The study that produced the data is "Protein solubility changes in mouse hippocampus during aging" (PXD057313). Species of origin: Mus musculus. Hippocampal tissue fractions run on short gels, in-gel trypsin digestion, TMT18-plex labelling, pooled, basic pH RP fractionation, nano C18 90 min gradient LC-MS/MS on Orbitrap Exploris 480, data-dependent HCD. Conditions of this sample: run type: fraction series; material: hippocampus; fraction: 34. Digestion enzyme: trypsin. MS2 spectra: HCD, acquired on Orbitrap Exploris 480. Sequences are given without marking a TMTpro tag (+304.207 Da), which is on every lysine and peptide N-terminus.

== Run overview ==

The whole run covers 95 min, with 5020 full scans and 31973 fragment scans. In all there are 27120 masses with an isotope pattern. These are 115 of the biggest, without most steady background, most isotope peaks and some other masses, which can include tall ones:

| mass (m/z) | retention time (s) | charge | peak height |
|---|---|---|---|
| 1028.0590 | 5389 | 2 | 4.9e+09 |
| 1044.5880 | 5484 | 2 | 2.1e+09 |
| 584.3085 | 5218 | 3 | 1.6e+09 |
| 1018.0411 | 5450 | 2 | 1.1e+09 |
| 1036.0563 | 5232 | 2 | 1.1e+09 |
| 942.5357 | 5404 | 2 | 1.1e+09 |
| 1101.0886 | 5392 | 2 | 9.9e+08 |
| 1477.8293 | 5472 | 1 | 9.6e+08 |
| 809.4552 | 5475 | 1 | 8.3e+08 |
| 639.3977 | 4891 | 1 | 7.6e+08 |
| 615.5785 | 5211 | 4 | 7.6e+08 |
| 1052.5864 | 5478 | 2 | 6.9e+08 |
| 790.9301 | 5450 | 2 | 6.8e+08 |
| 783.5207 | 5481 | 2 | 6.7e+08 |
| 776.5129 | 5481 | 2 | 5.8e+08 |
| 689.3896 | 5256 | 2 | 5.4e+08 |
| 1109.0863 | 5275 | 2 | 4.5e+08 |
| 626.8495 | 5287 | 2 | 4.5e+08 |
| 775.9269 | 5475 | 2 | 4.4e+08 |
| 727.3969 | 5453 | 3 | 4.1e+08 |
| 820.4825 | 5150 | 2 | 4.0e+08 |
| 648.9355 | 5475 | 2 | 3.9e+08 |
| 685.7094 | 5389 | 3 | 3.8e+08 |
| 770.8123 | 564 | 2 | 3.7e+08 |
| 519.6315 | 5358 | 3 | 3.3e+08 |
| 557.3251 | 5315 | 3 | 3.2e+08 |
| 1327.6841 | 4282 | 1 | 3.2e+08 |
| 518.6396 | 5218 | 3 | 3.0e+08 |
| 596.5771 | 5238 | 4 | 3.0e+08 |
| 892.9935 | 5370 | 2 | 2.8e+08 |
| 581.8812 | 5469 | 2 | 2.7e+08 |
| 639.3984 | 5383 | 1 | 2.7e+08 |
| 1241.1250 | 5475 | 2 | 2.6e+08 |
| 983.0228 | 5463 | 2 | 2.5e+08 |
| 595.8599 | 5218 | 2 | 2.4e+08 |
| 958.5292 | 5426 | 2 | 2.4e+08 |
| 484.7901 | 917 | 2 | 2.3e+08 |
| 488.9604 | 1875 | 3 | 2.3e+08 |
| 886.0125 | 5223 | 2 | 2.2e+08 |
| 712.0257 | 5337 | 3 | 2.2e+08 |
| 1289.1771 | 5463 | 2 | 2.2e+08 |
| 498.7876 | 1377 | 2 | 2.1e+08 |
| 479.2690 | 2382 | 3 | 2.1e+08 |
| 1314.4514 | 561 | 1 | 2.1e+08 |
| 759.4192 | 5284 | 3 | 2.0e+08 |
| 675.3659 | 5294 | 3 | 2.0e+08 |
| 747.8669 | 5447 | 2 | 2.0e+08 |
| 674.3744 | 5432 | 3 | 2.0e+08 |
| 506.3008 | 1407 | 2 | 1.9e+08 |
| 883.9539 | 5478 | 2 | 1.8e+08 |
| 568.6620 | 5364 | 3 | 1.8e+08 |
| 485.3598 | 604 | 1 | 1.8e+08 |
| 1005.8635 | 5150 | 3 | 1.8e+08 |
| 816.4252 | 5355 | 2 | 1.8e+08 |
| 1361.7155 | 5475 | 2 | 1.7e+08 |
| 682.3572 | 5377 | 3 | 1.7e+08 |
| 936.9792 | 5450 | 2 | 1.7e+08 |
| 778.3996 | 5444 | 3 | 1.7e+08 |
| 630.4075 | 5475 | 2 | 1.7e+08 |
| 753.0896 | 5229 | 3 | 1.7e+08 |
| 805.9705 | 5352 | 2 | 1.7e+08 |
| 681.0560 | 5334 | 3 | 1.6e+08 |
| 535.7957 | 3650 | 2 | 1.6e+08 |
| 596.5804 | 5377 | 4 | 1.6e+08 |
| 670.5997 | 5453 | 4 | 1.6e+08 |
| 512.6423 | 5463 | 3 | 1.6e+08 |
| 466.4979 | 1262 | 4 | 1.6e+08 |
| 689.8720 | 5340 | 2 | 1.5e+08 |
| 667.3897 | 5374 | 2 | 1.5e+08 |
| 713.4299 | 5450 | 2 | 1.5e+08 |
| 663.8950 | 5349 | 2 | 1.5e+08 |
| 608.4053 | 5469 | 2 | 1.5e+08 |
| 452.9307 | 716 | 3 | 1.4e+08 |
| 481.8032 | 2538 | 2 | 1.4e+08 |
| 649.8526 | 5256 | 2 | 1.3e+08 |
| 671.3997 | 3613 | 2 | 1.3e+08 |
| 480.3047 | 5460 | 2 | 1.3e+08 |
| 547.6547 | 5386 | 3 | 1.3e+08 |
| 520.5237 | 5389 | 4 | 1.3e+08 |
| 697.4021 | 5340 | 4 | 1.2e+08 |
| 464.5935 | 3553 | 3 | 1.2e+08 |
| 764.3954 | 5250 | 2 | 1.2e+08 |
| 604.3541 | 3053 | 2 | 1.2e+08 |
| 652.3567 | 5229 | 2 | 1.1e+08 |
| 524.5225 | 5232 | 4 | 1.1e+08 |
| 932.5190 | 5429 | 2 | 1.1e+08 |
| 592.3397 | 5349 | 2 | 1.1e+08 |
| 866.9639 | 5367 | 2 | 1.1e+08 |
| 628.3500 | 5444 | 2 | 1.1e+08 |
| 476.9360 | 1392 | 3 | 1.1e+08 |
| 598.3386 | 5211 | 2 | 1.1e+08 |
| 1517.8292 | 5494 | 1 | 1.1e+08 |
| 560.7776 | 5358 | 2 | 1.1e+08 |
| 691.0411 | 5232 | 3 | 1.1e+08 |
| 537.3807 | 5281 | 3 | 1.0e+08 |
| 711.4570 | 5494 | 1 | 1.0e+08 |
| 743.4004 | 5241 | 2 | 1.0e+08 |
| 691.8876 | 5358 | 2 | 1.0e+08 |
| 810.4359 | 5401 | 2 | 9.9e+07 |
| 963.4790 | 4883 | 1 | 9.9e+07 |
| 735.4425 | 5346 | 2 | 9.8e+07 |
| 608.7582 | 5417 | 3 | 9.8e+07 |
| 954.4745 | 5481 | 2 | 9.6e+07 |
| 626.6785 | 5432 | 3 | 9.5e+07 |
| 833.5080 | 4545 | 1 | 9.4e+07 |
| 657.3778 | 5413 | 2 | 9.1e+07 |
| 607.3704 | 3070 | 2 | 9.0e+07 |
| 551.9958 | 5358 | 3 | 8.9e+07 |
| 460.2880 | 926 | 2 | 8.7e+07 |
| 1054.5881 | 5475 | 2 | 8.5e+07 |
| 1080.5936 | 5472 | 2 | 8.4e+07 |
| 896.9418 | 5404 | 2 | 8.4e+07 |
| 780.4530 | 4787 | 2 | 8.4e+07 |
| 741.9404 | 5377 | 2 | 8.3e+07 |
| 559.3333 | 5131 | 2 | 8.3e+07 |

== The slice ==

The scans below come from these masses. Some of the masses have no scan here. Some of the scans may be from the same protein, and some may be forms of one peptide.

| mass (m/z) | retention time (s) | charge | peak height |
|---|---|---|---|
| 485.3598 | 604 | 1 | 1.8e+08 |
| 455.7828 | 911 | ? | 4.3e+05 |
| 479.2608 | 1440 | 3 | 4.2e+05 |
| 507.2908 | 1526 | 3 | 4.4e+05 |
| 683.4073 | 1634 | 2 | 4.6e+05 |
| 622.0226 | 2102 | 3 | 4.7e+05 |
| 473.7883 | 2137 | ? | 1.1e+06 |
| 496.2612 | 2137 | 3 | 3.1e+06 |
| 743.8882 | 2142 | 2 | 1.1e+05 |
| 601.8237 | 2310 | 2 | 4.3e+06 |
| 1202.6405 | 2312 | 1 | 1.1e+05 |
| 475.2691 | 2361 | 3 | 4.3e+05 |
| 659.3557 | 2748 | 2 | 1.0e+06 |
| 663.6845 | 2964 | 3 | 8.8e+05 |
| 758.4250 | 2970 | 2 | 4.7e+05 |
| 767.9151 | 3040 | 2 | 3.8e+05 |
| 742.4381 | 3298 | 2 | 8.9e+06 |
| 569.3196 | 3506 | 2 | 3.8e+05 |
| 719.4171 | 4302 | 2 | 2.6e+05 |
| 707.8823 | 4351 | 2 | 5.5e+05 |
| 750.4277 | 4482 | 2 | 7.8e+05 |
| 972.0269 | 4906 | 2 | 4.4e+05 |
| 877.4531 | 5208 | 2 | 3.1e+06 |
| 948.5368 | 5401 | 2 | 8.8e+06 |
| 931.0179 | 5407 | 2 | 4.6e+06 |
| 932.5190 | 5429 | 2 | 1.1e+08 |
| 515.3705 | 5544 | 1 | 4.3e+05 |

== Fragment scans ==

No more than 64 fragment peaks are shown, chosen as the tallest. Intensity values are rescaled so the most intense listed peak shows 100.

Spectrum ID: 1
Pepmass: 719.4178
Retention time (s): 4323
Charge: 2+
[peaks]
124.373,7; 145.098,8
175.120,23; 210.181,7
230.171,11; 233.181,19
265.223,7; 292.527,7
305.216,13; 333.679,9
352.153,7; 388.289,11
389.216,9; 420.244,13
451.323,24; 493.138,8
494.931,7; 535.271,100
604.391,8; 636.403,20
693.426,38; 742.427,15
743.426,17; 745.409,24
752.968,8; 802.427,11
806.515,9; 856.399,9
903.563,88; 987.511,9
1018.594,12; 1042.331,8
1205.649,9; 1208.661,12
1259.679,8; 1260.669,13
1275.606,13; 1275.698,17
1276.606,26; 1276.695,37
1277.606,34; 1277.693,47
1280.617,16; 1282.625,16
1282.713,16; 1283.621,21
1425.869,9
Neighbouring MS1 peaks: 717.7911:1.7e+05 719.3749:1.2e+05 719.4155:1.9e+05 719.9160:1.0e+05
Candidates:
* DDPLGGQK: 99%
Peaks accounted for: 451.323 -> y1 +K, 636.403 -> y3 +GQ, 693.426 -> y4 +G, 806.515 -> y5 +L, 903.563 -> y6 +P, 1018.594 -> y7 +D, 420.244 -> b1 +D, 535.271 -> b2 +D, 745.409 -> b4 +PL, 802.427 -> b5 +G, 987.511 -> b7 +GQ, 305.216 -> tag ion

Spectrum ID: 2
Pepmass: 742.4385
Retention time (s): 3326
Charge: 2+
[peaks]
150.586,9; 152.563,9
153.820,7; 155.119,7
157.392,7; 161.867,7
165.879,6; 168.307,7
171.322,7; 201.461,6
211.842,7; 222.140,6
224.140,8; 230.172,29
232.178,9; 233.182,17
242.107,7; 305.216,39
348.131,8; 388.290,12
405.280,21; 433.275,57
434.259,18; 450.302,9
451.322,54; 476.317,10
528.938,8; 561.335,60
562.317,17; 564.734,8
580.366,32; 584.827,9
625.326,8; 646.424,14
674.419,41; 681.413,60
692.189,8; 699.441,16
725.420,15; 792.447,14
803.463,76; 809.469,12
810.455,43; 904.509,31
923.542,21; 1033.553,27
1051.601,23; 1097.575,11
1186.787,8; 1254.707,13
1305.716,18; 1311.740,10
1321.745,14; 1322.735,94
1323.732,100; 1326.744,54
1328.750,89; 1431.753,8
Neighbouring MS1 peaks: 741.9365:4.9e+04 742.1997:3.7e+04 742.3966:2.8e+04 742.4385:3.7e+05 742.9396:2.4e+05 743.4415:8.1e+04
Candidates:
* QQLETEK: 99%
Peaks accounted for: 451.322 -> y1 +K, 580.366 -> y2 +E, 681.413 -> y3 +T, 810.455 -> y4 +E, 923.542 -> y5 +L, 1051.601 -> y6 +Q, 433.275 -> b1 +Q, 561.335 -> b2 +Q, 674.419 -> b3 +L, 803.463 -> b4 +E, 904.509 -> b5 +T, 1033.553 -> b6 +E, 792.447 -> y4-H2O, 405.280 -> a1, 646.424 -> a3, 305.216 -> tag ion

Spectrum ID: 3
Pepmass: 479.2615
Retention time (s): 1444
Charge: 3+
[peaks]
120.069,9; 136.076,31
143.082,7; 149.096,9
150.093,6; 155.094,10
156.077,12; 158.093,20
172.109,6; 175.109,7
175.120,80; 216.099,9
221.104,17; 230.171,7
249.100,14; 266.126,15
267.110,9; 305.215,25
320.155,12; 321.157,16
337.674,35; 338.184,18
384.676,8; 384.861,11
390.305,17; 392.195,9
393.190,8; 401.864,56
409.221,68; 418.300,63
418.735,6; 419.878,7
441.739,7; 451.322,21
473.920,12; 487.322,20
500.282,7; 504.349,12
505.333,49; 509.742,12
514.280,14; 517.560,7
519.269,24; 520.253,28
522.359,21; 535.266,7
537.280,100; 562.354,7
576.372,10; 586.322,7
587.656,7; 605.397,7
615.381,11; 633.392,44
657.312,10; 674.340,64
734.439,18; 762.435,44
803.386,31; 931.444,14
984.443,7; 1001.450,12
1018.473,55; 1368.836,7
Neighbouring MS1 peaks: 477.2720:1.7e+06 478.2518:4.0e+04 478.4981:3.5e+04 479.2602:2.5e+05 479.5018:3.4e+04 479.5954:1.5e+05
Candidates:
* LSQEHQAYR: 99%
Peaks accounted for: 175.120 -> y1 +R, 338.184 -> y2 +Y, 409.221 -> y3 +A, 537.280 -> y4 +Q, 674.340 -> y5 +H, 337.674 -> y5^2, 803.386 -> y6 +E, 931.444 -> y7 +Q, 1018.473 -> y8 +S, 509.742 -> y8^2, 418.300 -> b1 +L, 505.333 -> b2 +S, 633.392 -> b3 +Q, 762.435 -> b4 +E, 514.280 -> b6^2 +HQ, 158.093 -> y1-NH3, 321.157 -> y2-NH3, 392.195 -> y3-NH3, 519.269 -> y4-H2O, 520.253 -> y4-NH3, 657.312 -> y5-NH3, 393.190 -> y6-H2O^2, 1001.450 -> y8-NH3, 487.322 -> b2-H2O, 615.381 -> b3-H2O, 441.739 -> b5-NH3^2, 390.305 -> a1, 605.397 -> a3, 734.439 -> a4, 216.099 -> internal-SQ, 249.100 -> internal-EH-H2O, 266.126 -> internal-HQ, 267.110 -> internal-EH, 136.076 -> imm(Y), 305.215 -> tag ion

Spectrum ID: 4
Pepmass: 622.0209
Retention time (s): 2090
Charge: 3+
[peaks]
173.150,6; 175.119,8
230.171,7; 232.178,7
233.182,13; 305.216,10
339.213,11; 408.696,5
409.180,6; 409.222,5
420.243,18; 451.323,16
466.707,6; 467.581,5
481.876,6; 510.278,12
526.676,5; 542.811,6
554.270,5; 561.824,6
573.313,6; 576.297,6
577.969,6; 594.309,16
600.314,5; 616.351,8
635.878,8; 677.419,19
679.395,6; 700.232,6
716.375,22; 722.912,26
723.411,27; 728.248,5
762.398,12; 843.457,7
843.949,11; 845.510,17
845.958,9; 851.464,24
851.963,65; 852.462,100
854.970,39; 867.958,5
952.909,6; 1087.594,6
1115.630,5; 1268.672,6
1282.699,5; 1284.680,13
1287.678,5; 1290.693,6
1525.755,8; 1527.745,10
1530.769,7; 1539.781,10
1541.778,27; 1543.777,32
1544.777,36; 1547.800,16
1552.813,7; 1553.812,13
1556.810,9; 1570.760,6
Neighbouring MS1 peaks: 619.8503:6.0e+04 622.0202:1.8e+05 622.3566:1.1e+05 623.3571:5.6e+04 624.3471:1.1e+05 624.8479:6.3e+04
Candidates:
* DSSPATRPAPEK: 99%
Peaks accounted for: 451.323 -> y1 +K, 677.419 -> y3 +PE, 339.213 -> y3^2, 845.510 -> y5 +PA, 635.878 -> y9^2, 679.395 -> y10^2 +S, 722.912 -> y11^2 +S, 420.243 -> b1 +D, 594.309 -> b3 +SS, 762.398 -> b5 +PA, 510.278 -> b7^2 +TR, 576.297 -> b3-H2O, 616.351 -> precursor-NH3^3, 305.216 -> tag ion, 723.411 -> y11^2 13C

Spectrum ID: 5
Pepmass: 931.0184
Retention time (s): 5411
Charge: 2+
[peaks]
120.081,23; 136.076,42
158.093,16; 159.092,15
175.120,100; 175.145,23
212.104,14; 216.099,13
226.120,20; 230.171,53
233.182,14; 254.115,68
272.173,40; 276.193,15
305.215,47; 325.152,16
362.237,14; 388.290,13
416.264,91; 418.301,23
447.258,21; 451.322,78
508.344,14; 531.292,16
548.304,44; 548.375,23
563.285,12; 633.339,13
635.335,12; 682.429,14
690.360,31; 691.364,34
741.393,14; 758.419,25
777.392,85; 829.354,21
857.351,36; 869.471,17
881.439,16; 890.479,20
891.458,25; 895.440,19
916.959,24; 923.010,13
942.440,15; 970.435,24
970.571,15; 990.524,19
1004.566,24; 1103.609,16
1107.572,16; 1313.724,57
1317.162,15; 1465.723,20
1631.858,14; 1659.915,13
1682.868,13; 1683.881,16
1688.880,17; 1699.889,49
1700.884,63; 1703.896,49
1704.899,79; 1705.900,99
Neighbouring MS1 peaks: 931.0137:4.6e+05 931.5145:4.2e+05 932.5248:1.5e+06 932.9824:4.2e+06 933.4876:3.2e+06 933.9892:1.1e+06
Candidates:
* GADSQQVINIDQLR: 90%
Peaks accounted for: 175.120 -> y1 +R, 416.264 -> y3 +QL, 531.292 -> y4 +D, 758.419 -> y6 +NI, 970.571 -> y8 +VI, 1313.724 -> y11 +SQQ, 362.237 -> b1 +G, 548.304 -> b3 +AD, 635.335 -> b4 +S, 891.458 -> b6 +QQ, 990.524 -> b7 +V, 1103.609 -> b8 +I, 158.093 -> y1-NH3, 741.393 -> y6-NH3, 305.215 -> tag ion

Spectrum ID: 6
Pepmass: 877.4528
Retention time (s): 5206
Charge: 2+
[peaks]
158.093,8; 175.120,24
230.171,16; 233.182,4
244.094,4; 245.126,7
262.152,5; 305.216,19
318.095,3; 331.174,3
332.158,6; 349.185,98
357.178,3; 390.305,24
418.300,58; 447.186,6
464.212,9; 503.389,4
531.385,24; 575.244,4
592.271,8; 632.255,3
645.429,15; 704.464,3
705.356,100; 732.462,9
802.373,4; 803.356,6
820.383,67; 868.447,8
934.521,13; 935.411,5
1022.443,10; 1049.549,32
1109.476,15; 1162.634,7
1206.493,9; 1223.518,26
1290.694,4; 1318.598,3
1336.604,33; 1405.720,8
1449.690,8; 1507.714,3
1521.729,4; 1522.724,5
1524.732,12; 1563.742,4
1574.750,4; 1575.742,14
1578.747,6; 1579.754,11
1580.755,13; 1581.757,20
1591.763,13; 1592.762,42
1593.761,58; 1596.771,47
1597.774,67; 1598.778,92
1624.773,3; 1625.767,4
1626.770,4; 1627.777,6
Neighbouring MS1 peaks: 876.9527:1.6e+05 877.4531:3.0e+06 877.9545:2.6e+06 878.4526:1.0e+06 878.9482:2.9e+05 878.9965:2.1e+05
Candidates:
* LINSSDDLQDSSR: 99%
Peaks accounted for: 175.120 -> y1 +R, 262.152 -> y2 +S, 349.185 -> y3 +S, 464.212 -> y4 +D, 592.271 -> y5 +Q, 705.356 -> y6 +L, 820.383 -> y7 +D, 935.411 -> y8 +D, 1022.443 -> y9 +S, 1109.476 -> y10 +S, 1223.518 -> y11 +N, 1336.604 -> y12 +I, 418.300 -> b1 +L, 531.385 -> b2 +I, 645.429 -> b3 +N, 732.462 -> b4 +S, 934.521 -> b6 +SD, 1049.549 -> b7 +D, 1162.634 -> b8 +L, 1290.694 -> b9 +Q, 1405.720 -> b10 +D, 158.093 -> y1-NH3, 245.126 -> y2-NH3, 331.174 -> y3-H2O, 332.158 -> y3-NH3, 447.186 -> y4-NH3, 575.244 -> y5-NH3, 802.373 -> y7-H2O, 803.356 -> y7-NH3, 1206.493 -> y11-NH3, 1318.598 -> y12-H2O, 390.305 -> a1, 503.389 -> a2, 704.464 -> a4, 868.447 -> precursor-H2O^2, 244.094 -> internal-QD, 318.095 -> internal-SDD, 357.178 -> internal-DLQ, 305.216 -> tag ion

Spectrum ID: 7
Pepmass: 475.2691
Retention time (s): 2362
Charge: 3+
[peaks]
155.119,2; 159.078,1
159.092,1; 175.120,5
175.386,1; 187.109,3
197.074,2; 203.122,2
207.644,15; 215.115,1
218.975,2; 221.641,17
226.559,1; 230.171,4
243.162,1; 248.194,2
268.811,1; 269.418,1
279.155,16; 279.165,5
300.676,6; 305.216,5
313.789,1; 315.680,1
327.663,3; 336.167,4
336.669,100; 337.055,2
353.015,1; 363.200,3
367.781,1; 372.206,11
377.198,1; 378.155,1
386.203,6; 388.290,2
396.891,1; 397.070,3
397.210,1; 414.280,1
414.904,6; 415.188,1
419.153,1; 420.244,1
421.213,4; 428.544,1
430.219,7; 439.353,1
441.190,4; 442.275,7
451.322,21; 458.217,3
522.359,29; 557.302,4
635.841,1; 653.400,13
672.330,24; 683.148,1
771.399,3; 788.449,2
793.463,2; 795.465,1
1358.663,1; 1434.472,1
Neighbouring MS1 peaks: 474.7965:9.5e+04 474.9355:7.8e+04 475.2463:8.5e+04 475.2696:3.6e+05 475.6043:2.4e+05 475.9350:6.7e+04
Candidates:
* HDDVMAK: 99%
Peaks accounted for: 451.322 -> y1 +K, 522.359 -> y2 +A, 653.400 -> y3 +M, 442.275 -> b1 +H, 221.641 -> b1^2, 557.302 -> b2 +D, 279.155 -> b2^2, 672.330 -> b3 +D, 336.669 -> b3^2, 771.399 -> b4 +V, 386.203 -> b4^2, 327.663 -> b3-H2O^2, 377.198 -> b4-H2O^2, 414.280 -> a1, 305.216 -> tag ion

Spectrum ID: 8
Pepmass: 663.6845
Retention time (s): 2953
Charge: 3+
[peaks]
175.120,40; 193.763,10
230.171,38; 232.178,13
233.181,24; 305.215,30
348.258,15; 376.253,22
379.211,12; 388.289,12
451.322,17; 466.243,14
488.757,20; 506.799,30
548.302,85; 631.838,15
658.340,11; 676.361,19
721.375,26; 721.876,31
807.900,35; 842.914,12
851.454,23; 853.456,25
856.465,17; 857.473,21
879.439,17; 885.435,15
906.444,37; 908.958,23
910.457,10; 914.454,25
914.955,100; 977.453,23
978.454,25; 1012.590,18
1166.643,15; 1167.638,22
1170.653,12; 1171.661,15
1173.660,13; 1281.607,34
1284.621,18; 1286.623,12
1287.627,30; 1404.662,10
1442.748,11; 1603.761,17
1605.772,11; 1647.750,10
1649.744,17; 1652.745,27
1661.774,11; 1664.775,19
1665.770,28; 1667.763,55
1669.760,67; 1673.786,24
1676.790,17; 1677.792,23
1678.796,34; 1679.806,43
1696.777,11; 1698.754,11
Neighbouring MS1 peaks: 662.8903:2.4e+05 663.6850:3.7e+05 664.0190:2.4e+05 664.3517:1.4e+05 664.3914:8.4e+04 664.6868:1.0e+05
Candidates:
* AGDAGGEDKNSFGR: 99%
Peaks accounted for: 175.120 -> y1 +R, 379.211 -> y3 +FG, 466.243 -> y4 +S, 1012.590 -> y6 +KN, 506.799 -> y6^2, 721.375 -> y11^2, 376.253 -> b1 +A, 548.302 -> b3 +GD, 676.361 -> b5 +AG, 977.453 -> b8 +GED, 348.258 -> a1, 305.215 -> tag ion, 721.876 -> y11^2 13C, 978.454 -> b8 13C

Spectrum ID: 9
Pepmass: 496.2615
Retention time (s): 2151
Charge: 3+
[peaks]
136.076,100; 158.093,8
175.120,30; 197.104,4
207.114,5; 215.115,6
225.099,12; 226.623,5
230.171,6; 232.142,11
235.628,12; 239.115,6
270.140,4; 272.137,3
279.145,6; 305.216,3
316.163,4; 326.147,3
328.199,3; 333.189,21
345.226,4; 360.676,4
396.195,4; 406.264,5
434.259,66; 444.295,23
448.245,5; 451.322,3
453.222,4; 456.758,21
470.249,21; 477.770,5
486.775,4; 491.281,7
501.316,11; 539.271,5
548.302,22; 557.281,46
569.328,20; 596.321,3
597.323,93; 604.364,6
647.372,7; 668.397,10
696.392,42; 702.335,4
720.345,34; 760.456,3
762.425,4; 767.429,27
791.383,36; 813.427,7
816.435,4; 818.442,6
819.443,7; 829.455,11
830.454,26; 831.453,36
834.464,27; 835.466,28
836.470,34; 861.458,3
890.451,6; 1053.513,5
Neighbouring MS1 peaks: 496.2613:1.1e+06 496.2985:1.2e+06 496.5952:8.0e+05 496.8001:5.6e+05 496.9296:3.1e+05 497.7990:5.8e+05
Candidates:
* EYVAYSHTGR: 99%
Peaks accounted for: 175.120 -> y1 +R, 232.142 -> y2 +G, 333.189 -> y3 +T, 470.249 -> y4 +H, 235.628 -> y4^2, 557.281 -> y5 +S, 279.145 -> y5^2, 720.345 -> y6 +Y, 360.676 -> y6^2, 791.383 -> y7 +A, 396.195 -> y7^2, 890.451 -> y8 +V, 1053.513 -> y9 +Y, 434.259 -> b1 +E, 597.323 -> b2 +Y, 696.392 -> b3 +V, 767.429 -> b4 +A, 158.093 -> y1-NH3, 215.115 -> y2-NH3, 316.163 -> y3-NH3, 453.222 -> y4-NH3, 226.623 -> y4-H2O^2, 539.271 -> y5-H2O, 270.140 -> y5-H2O^2, 702.335 -> y6-H2O, 406.264 -> a1, 569.328 -> a2, 668.397 -> a3, 197.104 -> internal-SH-CO, 225.099 -> internal-SH, 239.115 -> internal-HT, 326.147 -> internal-SHT, 136.076 -> imm(Y), 305.216 -> tag ion

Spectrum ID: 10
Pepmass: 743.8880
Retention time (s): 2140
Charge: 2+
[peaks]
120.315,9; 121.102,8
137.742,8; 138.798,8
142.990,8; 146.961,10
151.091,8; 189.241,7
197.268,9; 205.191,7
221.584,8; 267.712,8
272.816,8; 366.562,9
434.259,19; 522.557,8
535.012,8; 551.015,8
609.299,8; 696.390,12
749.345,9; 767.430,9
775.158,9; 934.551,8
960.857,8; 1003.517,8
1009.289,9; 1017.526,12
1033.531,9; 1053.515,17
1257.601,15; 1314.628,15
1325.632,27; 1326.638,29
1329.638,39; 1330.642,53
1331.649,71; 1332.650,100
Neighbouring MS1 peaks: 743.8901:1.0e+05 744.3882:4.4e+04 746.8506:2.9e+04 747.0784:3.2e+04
Same neutral mass as scan 9, in a different charge state and at about the same time. The peaks in common include scan 9's b1, b3, b4 and y9.
Candidates:
* EYVAYSHTGR: 90%
Peaks accounted for: 1053.515 -> y9, 434.259 -> b1 +E, 696.390 -> b3 +YV, 767.430 -> b4 +A, 1017.526 -> b6 +YS

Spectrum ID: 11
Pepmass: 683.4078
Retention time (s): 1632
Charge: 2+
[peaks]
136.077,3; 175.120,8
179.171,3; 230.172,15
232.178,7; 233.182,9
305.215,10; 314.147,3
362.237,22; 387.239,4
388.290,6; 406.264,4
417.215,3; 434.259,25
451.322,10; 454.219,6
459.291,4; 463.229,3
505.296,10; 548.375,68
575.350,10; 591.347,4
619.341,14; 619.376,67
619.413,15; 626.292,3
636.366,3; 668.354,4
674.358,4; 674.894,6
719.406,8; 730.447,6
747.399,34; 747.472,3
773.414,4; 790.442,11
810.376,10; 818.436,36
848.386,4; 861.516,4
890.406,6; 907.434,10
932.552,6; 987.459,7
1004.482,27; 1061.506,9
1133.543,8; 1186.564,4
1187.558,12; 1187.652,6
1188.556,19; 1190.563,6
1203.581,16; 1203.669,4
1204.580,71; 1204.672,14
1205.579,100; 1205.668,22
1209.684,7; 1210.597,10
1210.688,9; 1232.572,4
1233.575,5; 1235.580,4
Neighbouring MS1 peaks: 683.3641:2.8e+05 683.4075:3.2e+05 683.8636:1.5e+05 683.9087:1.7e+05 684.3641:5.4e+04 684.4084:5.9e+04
Candidates:
* EANQAPK: 99%
Peaks accounted for: 451.322 -> y1 +K, 548.375 -> y2 +P, 619.413 -> y3 +A, 747.472 -> y4 +Q, 861.516 -> y5 +N, 932.552 -> y6 +A, 434.259 -> b1 +E, 505.296 -> b2 +A, 619.341 -> b3 +N, 747.399 -> b4 +Q, 818.436 -> b5 +A, 730.447 -> y4-NH3, 406.264 -> a1, 591.347 -> a3, 719.406 -> a4, 790.442 -> a5, 674.894 -> precursor-NH3^2, 314.147 -> internal-ANQ, 305.215 -> tag ion
Likely also present: GPPPSYGGSSR, charge 2, m/z 683.36; its peaks: 175.120 -> y1, 459.291 -> b2, 463.229 -> y5, 626.292 -> y6, 810.376 -> y8, 907.434 -> y9, 1004.482 -> y10

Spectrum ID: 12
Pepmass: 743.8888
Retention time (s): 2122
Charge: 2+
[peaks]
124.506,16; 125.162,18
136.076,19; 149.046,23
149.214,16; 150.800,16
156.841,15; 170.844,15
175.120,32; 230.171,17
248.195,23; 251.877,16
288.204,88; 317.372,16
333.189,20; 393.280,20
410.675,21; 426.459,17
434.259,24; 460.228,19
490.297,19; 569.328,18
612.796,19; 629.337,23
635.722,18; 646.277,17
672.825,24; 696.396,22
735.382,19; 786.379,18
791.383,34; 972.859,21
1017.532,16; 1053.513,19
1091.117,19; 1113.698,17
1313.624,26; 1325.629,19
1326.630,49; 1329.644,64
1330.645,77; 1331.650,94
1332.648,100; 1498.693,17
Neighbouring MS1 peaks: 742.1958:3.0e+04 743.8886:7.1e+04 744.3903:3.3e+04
The same neutral mass as scan 9, in a different charge state and at about the same time. The peaks in common include scan 9's b1, b3, y1, y3, y7 and y9.
Candidates:
* EYVAYSHTGR: 95%
Peaks accounted for: 175.120 -> y1 +R, 333.189 -> y3 +TG, 791.383 -> y7, 1053.513 -> y9 +YV, 434.259 -> b1 +E, 696.396 -> b3 +YV, 1017.532 -> b6 +AYS, 569.328 -> a2, 735.382 -> precursor-NH3^2, 136.076 -> imm(Y)

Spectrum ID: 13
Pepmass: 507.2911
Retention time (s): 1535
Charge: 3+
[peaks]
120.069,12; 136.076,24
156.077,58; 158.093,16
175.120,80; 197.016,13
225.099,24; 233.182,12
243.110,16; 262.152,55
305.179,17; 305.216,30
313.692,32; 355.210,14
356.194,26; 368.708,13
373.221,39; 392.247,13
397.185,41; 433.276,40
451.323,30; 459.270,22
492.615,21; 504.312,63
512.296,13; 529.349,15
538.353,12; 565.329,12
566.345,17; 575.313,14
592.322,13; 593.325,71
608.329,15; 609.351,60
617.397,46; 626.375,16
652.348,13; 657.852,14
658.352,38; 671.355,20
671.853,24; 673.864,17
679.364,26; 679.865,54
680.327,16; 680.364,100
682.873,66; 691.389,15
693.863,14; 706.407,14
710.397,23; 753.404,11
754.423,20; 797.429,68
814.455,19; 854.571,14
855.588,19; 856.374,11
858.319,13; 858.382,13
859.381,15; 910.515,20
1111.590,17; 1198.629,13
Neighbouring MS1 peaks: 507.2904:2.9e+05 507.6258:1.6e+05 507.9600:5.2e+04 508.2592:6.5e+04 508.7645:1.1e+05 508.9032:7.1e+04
Candidates:
* SNSLSTPRPTR: 99%
Peaks accounted for: 175.120 -> y1 +R, 373.221 -> y3 +PT, 626.375 -> y5 +PR, 313.692 -> y5^2, 814.455 -> y7 +ST, 392.247 -> b1 +S, 593.325 -> b3 +NS, 706.407 -> b4 +L, 158.093 -> y1-NH3, 355.210 -> y3-H2O, 356.194 -> y3-NH3, 512.296 -> y4-NH3, 609.351 -> y5-NH3, 305.179 -> y5-NH3^2, 710.397 -> y6-NH3, 797.429 -> y7-NH3, 910.515 -> y8-NH3, 1111.590 -> y10-NH3, 575.313 -> b3-H2O, 565.329 -> a3, 305.216 -> tag ion

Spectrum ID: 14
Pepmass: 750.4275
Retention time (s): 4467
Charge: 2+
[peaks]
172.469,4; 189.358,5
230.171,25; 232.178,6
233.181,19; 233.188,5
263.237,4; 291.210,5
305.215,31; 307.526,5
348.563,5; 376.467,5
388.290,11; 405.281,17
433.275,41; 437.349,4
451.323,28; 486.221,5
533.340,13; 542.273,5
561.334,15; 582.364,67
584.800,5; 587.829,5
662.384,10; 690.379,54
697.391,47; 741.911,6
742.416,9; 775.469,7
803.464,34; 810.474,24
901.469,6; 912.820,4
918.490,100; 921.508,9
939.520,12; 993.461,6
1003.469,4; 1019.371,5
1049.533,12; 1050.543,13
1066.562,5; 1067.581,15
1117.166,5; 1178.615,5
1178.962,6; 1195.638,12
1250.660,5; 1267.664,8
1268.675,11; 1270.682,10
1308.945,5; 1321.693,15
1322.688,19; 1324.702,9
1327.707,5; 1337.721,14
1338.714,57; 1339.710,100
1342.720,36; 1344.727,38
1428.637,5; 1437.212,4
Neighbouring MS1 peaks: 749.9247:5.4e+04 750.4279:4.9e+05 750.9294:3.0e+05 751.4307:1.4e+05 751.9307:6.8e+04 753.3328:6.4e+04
Candidates:
* QQEIDMK: 99%
Peaks accounted for: 451.323 -> y1 +K, 582.364 -> y2 +M, 697.391 -> y3 +D, 810.474 -> y4 +I, 939.520 -> y5 +E, 1067.581 -> y6 +Q, 433.275 -> b1 +Q, 561.334 -> b2 +Q, 690.379 -> b3 +E, 803.464 -> b4 +I, 918.490 -> b5 +D, 1049.533 -> b6 +M, 921.508 -> y5-H2O, 1050.543 -> y6-NH3, 901.469 -> b5-NH3, 405.281 -> a1, 533.340 -> a2, 662.384 -> a3, 775.469 -> a4, 741.911 -> precursor-NH3^2, 486.221 -> internal-QEID, 305.215 -> tag ion, 742.416 -> precursor-NH3^2 13C

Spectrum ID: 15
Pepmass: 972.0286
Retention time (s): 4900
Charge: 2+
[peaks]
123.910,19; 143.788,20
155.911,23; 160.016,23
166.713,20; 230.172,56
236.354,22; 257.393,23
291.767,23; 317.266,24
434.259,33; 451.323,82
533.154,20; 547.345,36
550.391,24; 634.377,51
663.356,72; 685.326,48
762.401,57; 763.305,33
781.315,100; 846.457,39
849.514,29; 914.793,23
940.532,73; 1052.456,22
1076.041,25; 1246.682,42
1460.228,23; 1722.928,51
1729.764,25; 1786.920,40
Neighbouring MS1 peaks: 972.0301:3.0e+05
Candidates:
* ELSPDGTM(ox)NQVK: 99%
Peaks accounted for: 451.323 -> y1 +K, 550.391 -> y2 +V, 434.259 -> b1 +E, 547.345 -> b2 +L, 634.377 -> b3 +S, 846.457 -> b5 +PD

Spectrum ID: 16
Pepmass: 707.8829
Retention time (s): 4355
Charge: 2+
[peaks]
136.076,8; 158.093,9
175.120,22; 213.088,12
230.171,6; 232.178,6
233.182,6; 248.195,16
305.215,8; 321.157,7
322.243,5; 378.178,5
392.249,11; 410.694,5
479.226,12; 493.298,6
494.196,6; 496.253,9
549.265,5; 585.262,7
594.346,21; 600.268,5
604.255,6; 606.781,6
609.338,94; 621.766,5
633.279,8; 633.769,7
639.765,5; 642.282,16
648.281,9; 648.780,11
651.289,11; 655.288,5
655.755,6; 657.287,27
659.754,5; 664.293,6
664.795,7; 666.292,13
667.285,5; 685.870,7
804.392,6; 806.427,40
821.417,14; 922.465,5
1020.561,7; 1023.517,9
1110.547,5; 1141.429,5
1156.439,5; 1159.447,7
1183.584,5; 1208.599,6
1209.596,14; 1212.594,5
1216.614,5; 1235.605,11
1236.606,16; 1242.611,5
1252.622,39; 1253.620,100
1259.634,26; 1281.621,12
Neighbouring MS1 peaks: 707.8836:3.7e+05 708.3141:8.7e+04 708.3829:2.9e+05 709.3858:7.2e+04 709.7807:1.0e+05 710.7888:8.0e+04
Candidates:
* STTPDITGYR: 99%
Peaks accounted for: 175.120 -> y1 +R, 496.253 -> y4 +TGY, 609.338 -> y5 +I, 821.417 -> y7 +PD, 922.465 -> y8 +T, 1023.517 -> y9 +T, 392.249 -> b1 +S, 493.298 -> b2 +T, 594.346 -> b3 +T, 806.427 -> b5 +PD, 1020.561 -> b7 +IT, 158.093 -> y1-NH3, 321.157 -> y2-NH3, 378.178 -> y3-NH3, 479.226 -> y4-NH3, 804.392 -> y7-NH3, 136.076 -> imm(Y), 305.215 -> tag ion

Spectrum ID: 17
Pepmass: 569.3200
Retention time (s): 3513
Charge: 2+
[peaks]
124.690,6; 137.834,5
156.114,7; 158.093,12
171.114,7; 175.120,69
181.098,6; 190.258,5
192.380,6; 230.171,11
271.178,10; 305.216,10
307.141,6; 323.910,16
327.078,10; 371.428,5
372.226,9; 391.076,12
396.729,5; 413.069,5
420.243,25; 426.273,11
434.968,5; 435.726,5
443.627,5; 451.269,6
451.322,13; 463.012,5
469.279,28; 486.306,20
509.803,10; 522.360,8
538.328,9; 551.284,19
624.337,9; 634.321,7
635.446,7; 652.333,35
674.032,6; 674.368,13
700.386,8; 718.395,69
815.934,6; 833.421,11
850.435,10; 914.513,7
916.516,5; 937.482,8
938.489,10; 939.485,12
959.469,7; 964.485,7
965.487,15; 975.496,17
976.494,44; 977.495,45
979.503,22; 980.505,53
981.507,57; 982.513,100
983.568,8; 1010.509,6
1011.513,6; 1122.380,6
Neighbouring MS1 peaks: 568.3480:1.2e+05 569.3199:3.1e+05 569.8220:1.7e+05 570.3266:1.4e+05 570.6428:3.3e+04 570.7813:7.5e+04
Candidates:
* DMTPTIR: 90%
Peaks accounted for: 175.120 -> y1 +R, 486.306 -> y4 +PTI, 718.395 -> y6 +MT, 420.243 -> b1 +D, 551.284 -> b2 +M, 652.333 -> b3 +T, 850.435 -> b5 +PT, 158.093 -> y1-NH3, 271.178 -> y2-NH3, 372.226 -> y3-NH3, 469.279 -> y4-NH3, 700.386 -> y6-H2O, 634.321 -> b3-H2O, 624.337 -> a3, 305.216 -> tag ion

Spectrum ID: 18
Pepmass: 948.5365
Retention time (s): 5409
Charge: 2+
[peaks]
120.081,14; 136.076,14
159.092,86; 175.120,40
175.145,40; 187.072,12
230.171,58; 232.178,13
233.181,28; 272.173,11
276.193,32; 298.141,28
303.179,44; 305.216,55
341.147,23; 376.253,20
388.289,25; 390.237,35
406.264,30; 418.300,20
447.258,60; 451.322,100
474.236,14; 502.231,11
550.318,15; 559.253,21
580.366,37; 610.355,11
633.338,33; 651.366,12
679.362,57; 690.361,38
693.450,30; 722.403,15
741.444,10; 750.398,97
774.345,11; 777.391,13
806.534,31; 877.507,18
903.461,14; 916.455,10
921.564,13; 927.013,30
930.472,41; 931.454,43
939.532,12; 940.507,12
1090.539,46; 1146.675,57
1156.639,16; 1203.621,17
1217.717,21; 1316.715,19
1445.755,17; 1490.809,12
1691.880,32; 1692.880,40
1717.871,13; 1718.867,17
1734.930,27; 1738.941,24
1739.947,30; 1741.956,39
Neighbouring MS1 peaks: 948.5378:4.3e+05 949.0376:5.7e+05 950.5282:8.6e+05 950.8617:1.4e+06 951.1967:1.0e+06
Candidates:
* TGSEAPQDLLEK: 99%
Peaks accounted for: 451.322 -> y1 +K, 580.366 -> y2 +E, 693.450 -> y3 +L, 806.534 -> y4 +L, 921.564 -> y5 +D, 1146.675 -> y7 +PQ, 1217.717 -> y8 +A, 1490.809 -> y11 +GSE, 406.264 -> b1 +T, 550.318 -> b3 +GS, 679.362 -> b4 +E, 750.398 -> b5 +A, 1090.539 -> b8 +PQD, 1203.621 -> b9 +L, 1316.715 -> b10 +L, 1445.755 -> b11 +E, 651.366 -> a4, 722.403 -> a5, 939.532 -> precursor-H2O^2, 298.141 -> internal-EAP, 341.147 -> internal-PQD, 305.216 -> tag ion

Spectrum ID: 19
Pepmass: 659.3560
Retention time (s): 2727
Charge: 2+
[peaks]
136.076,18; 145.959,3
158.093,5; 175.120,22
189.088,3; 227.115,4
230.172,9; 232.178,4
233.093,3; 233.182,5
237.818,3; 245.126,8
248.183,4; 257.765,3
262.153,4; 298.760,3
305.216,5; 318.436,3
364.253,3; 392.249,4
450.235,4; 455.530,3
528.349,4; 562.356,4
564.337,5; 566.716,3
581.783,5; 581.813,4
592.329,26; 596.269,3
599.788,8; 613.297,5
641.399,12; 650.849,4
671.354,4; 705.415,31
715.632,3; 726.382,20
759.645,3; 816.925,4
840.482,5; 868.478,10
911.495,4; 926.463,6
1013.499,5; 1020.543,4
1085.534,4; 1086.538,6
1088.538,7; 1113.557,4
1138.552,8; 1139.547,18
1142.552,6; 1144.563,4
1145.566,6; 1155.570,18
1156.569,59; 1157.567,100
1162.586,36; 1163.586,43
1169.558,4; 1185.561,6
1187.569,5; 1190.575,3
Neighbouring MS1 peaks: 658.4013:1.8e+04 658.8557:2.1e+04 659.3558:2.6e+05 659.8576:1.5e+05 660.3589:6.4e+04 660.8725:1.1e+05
Candidates:
* SAELYSTSR: 99%
Peaks accounted for: 175.120 -> y1 +R, 262.153 -> y2 +S, 450.235 -> y4 +ST, 613.297 -> y5 +Y, 726.382 -> y6 +L, 926.463 -> y8 +AE, 392.249 -> b1 +S, 592.329 -> b3 +AE, 705.415 -> b4 +L, 868.478 -> b5 +Y, 158.093 -> y1-NH3, 245.126 -> y2-NH3, 596.269 -> y5-NH3, 364.253 -> a1, 564.337 -> a3, 840.482 -> a5, 650.849 -> precursor-NH3^2, 136.076 -> imm(Y), 305.216 -> tag ion

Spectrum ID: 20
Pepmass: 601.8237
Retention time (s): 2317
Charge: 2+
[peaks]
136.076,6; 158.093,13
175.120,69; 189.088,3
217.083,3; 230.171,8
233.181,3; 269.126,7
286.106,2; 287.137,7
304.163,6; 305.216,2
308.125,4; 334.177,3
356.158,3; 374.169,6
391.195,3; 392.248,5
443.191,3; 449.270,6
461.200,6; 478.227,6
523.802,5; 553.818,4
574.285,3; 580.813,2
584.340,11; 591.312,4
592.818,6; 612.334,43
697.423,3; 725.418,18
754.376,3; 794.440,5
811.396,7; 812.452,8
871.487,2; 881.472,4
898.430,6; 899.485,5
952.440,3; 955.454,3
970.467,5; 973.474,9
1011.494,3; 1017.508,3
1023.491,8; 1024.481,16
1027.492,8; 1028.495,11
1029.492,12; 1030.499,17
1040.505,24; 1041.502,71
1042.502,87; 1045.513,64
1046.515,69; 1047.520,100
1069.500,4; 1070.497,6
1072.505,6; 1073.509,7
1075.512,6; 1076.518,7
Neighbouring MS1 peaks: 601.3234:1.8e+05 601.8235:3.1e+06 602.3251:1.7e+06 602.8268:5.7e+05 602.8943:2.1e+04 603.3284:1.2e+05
Candidates:
* SGYLSSER: 99%
Peaks accounted for: 175.120 -> y1 +R, 304.163 -> y2 +E, 391.195 -> y3 +S, 478.227 -> y4 +S, 591.312 -> y5 +L, 754.376 -> y6 +Y, 811.396 -> y7 +G, 392.248 -> b1 +S, 449.270 -> b2 +G, 612.334 -> b3 +Y, 725.418 -> b4 +L, 812.452 -> b5 +S, 899.485 -> b6 +S, 158.093 -> y1-NH3, 287.137 -> y2-NH3, 374.169 -> y3-NH3, 461.200 -> y4-NH3, 574.285 -> y5-NH3, 794.440 -> b5-H2O, 881.472 -> b6-H2O, 584.340 -> a3, 697.423 -> a4, 871.487 -> a6, 592.818 -> precursor-H2O^2, 334.177 -> internal-GYL, 136.076 -> imm(Y), 305.216 -> tag ion

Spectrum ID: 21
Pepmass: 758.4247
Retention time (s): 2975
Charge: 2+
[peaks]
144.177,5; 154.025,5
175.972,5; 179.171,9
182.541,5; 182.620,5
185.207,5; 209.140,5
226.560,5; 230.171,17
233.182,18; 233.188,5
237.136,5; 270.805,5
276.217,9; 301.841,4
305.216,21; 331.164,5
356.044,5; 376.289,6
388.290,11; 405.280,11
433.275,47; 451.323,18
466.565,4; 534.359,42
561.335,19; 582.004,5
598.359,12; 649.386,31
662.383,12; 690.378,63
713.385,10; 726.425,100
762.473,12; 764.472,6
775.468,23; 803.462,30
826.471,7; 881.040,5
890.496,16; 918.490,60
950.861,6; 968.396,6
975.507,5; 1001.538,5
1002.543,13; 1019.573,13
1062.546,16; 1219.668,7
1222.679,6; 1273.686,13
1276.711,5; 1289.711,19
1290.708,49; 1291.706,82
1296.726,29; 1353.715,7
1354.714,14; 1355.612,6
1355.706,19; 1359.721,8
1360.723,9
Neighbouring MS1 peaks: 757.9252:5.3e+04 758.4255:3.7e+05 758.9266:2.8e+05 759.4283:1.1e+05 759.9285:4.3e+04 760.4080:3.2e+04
Relative to scan 14, the neutral mass is about 15.99 Da heavier. Shared peaks include that scan's b1, b2, b3, b4, b5 and y1. Moved by the same mass: scan 14's y2 to 598.359, y3 to 713.385, y4 to 826.471.
Candidates:
* QQEIDM(ox)K: 99%
Peaks accounted for: 451.323 -> y1 +K, 598.359 -> y2 +M(ox), 713.385 -> y3 +D, 826.471 -> y4 +I, 433.275 -> b1 +Q, 561.335 -> b2 +Q, 690.378 -> b3 +E, 803.462 -> b4 +I, 918.490 -> b5 +D, 534.359 -> y2-CH4SO, 649.386 -> y3-CH4SO, 762.473 -> y4-CH4SO, 1019.573 -> y6-CH4SO, 405.280 -> a1, 662.383 -> a3, 775.468 -> a4, 890.496 -> a5, 726.425 -> precursor-CH4SO^2, 305.216 -> tag ion

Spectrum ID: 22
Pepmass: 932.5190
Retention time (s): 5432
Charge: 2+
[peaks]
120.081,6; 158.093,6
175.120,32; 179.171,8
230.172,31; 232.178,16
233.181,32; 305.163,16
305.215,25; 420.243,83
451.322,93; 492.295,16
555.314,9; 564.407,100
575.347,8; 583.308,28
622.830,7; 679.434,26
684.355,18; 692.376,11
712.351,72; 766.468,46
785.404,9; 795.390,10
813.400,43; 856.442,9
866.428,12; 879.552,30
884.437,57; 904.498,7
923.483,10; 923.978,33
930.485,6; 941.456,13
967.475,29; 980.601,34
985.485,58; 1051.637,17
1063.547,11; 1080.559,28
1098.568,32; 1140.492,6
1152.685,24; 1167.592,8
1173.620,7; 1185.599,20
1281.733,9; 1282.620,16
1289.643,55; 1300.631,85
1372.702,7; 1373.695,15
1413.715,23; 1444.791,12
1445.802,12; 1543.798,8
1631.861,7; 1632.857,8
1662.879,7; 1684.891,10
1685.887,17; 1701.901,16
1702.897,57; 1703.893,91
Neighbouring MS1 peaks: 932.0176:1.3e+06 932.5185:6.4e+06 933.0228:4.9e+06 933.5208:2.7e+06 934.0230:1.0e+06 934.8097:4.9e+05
Candidates:
* DYETATLSDIK: 99%
Peaks accounted for: 451.322 -> y1 +K, 564.407 -> y2 +I, 679.434 -> y3 +D, 766.468 -> y4 +S, 879.552 -> y5 +L, 980.601 -> y6 +T, 1051.637 -> y7 +A, 1152.685 -> y8 +T, 1281.733 -> y9 +E, 1444.791 -> y10 +Y, 420.243 -> b1 +D, 583.308 -> b2 +Y, 712.351 -> b3 +E, 813.400 -> b4 +T, 884.437 -> b5 +A, 985.485 -> b6 +T, 1098.568 -> b7 +L, 1185.599 -> b8 +S, 1300.631 -> b9 +D, 1413.715 -> b10 +I, 795.390 -> b4-H2O, 866.428 -> b5-H2O, 967.475 -> b6-H2O, 1080.559 -> b7-H2O, 1167.592 -> b8-H2O, 1282.620 -> b9-H2O, 555.314 -> a2, 684.355 -> a3, 785.404 -> a4, 856.442 -> a5, 305.215 -> tag ion, 1445.802 -> y10 13C

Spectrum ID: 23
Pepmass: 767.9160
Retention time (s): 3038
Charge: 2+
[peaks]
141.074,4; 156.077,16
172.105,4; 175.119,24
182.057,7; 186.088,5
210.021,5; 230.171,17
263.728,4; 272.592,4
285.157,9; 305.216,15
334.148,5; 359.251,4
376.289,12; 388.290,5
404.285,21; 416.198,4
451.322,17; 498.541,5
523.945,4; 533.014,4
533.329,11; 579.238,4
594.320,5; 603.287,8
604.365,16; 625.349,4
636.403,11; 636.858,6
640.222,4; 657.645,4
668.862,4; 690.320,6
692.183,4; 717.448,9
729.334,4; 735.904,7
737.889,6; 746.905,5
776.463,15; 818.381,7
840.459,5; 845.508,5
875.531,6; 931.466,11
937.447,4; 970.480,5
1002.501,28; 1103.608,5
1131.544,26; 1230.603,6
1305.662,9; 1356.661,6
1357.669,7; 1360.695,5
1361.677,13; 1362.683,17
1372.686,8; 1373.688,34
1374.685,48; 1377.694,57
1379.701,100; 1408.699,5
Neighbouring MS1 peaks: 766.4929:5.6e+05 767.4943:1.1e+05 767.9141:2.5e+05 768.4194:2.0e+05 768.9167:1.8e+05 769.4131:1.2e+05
Candidates:
* VEALQSGGGQER: 99%
Peaks accounted for: 175.119 -> y1 +R, 603.287 -> y6, 690.320 -> y7 +S, 818.381 -> y8 +Q, 931.466 -> y9 +L, 1002.501 -> y10 +A, 1131.544 -> y11 +E, 404.285 -> b1 +V, 533.329 -> b2 +E, 604.365 -> b3 +A, 717.448 -> b4 +L, 845.508 -> b5 +Q, 1103.608 -> b9, 376.289 -> a1, 305.216 -> tag ion

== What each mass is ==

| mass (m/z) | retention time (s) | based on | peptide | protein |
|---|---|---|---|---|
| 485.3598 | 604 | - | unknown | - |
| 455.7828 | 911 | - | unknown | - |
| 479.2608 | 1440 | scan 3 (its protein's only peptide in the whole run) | LSQEHQAYR | Nudt2 (rests on one peptide) |
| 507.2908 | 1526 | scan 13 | SNSLSTPRPTR | Cep170b |
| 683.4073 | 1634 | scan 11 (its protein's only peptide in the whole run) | EANQAPK | Lrrc59 (rests on one peptide) |
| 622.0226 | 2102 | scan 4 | DSSPATRPAPEK | Cep170b |
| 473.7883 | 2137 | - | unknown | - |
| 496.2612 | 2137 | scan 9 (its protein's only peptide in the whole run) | EYVAYSHTGR | Ergic1 (rests on one peptide) |
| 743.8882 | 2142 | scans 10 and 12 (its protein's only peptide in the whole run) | EYVAYSHTGR | Ergic1 (rests on one peptide) |
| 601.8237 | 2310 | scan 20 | SGYLSSER | Ezr |
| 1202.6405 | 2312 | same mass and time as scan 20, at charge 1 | SGYLSSER | Ezr |
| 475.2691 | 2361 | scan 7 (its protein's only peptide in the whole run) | HDDVMAK | Psmd1 (rests on one peptide) |
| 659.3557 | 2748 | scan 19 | SAELYSTSR | Cep170b |
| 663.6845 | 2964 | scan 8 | AGDAGGEDKNSFGR | Epb41l1 |
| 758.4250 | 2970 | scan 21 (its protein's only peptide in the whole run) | QQEIDM(ox)K | Myo6 (rests on one peptide) |
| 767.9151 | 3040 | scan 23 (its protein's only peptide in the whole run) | VEALQSGGGQER | Nfs1 (rests on one peptide) |
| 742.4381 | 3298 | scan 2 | QQLETEK | Ezr |
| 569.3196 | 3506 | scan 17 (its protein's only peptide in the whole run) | DMTPTIR | Ebag9 (rests on one peptide) |
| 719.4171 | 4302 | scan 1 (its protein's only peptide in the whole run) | DDPLGGQK | Cdh10 (rests on one peptide) |
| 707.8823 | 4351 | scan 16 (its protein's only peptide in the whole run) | STTPDITGYR | Fn1 (rests on one peptide) |
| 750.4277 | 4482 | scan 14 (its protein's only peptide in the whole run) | QQEIDMK | Myo6 (rests on one peptide) |
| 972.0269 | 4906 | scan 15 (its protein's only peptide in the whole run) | ELSPDGTM(ox)NQVK | Apod (rests on one peptide) |
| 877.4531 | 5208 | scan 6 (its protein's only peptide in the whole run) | LINSSDDLQDSSR | Mtmr12 (rests on one peptide) |
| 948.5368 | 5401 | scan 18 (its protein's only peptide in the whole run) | TGSEAPQDLLEK | Thop1 (rests on one peptide) |
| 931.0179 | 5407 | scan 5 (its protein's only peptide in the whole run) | GADSQQVINIDQLR | Gatb (rests on one peptide) |
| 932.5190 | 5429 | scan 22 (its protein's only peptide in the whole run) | DYETATLSDIK | Actn4 (rests on one peptide) |
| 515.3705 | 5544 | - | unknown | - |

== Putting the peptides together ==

- Scans 2 and 20: 2 peptides of Ezrin (Ezr, P26040). These scans cover residues 144-151 and 321-327 of its 586 residues.
- Scans 4, 13 and 19: 3 peptides of Centrosomal protein of 170 kDa protein B (Cep170b, Q80U49). These scans cover residues 508-519, 1099-1109 and 1186-1194 of its 1574 residues.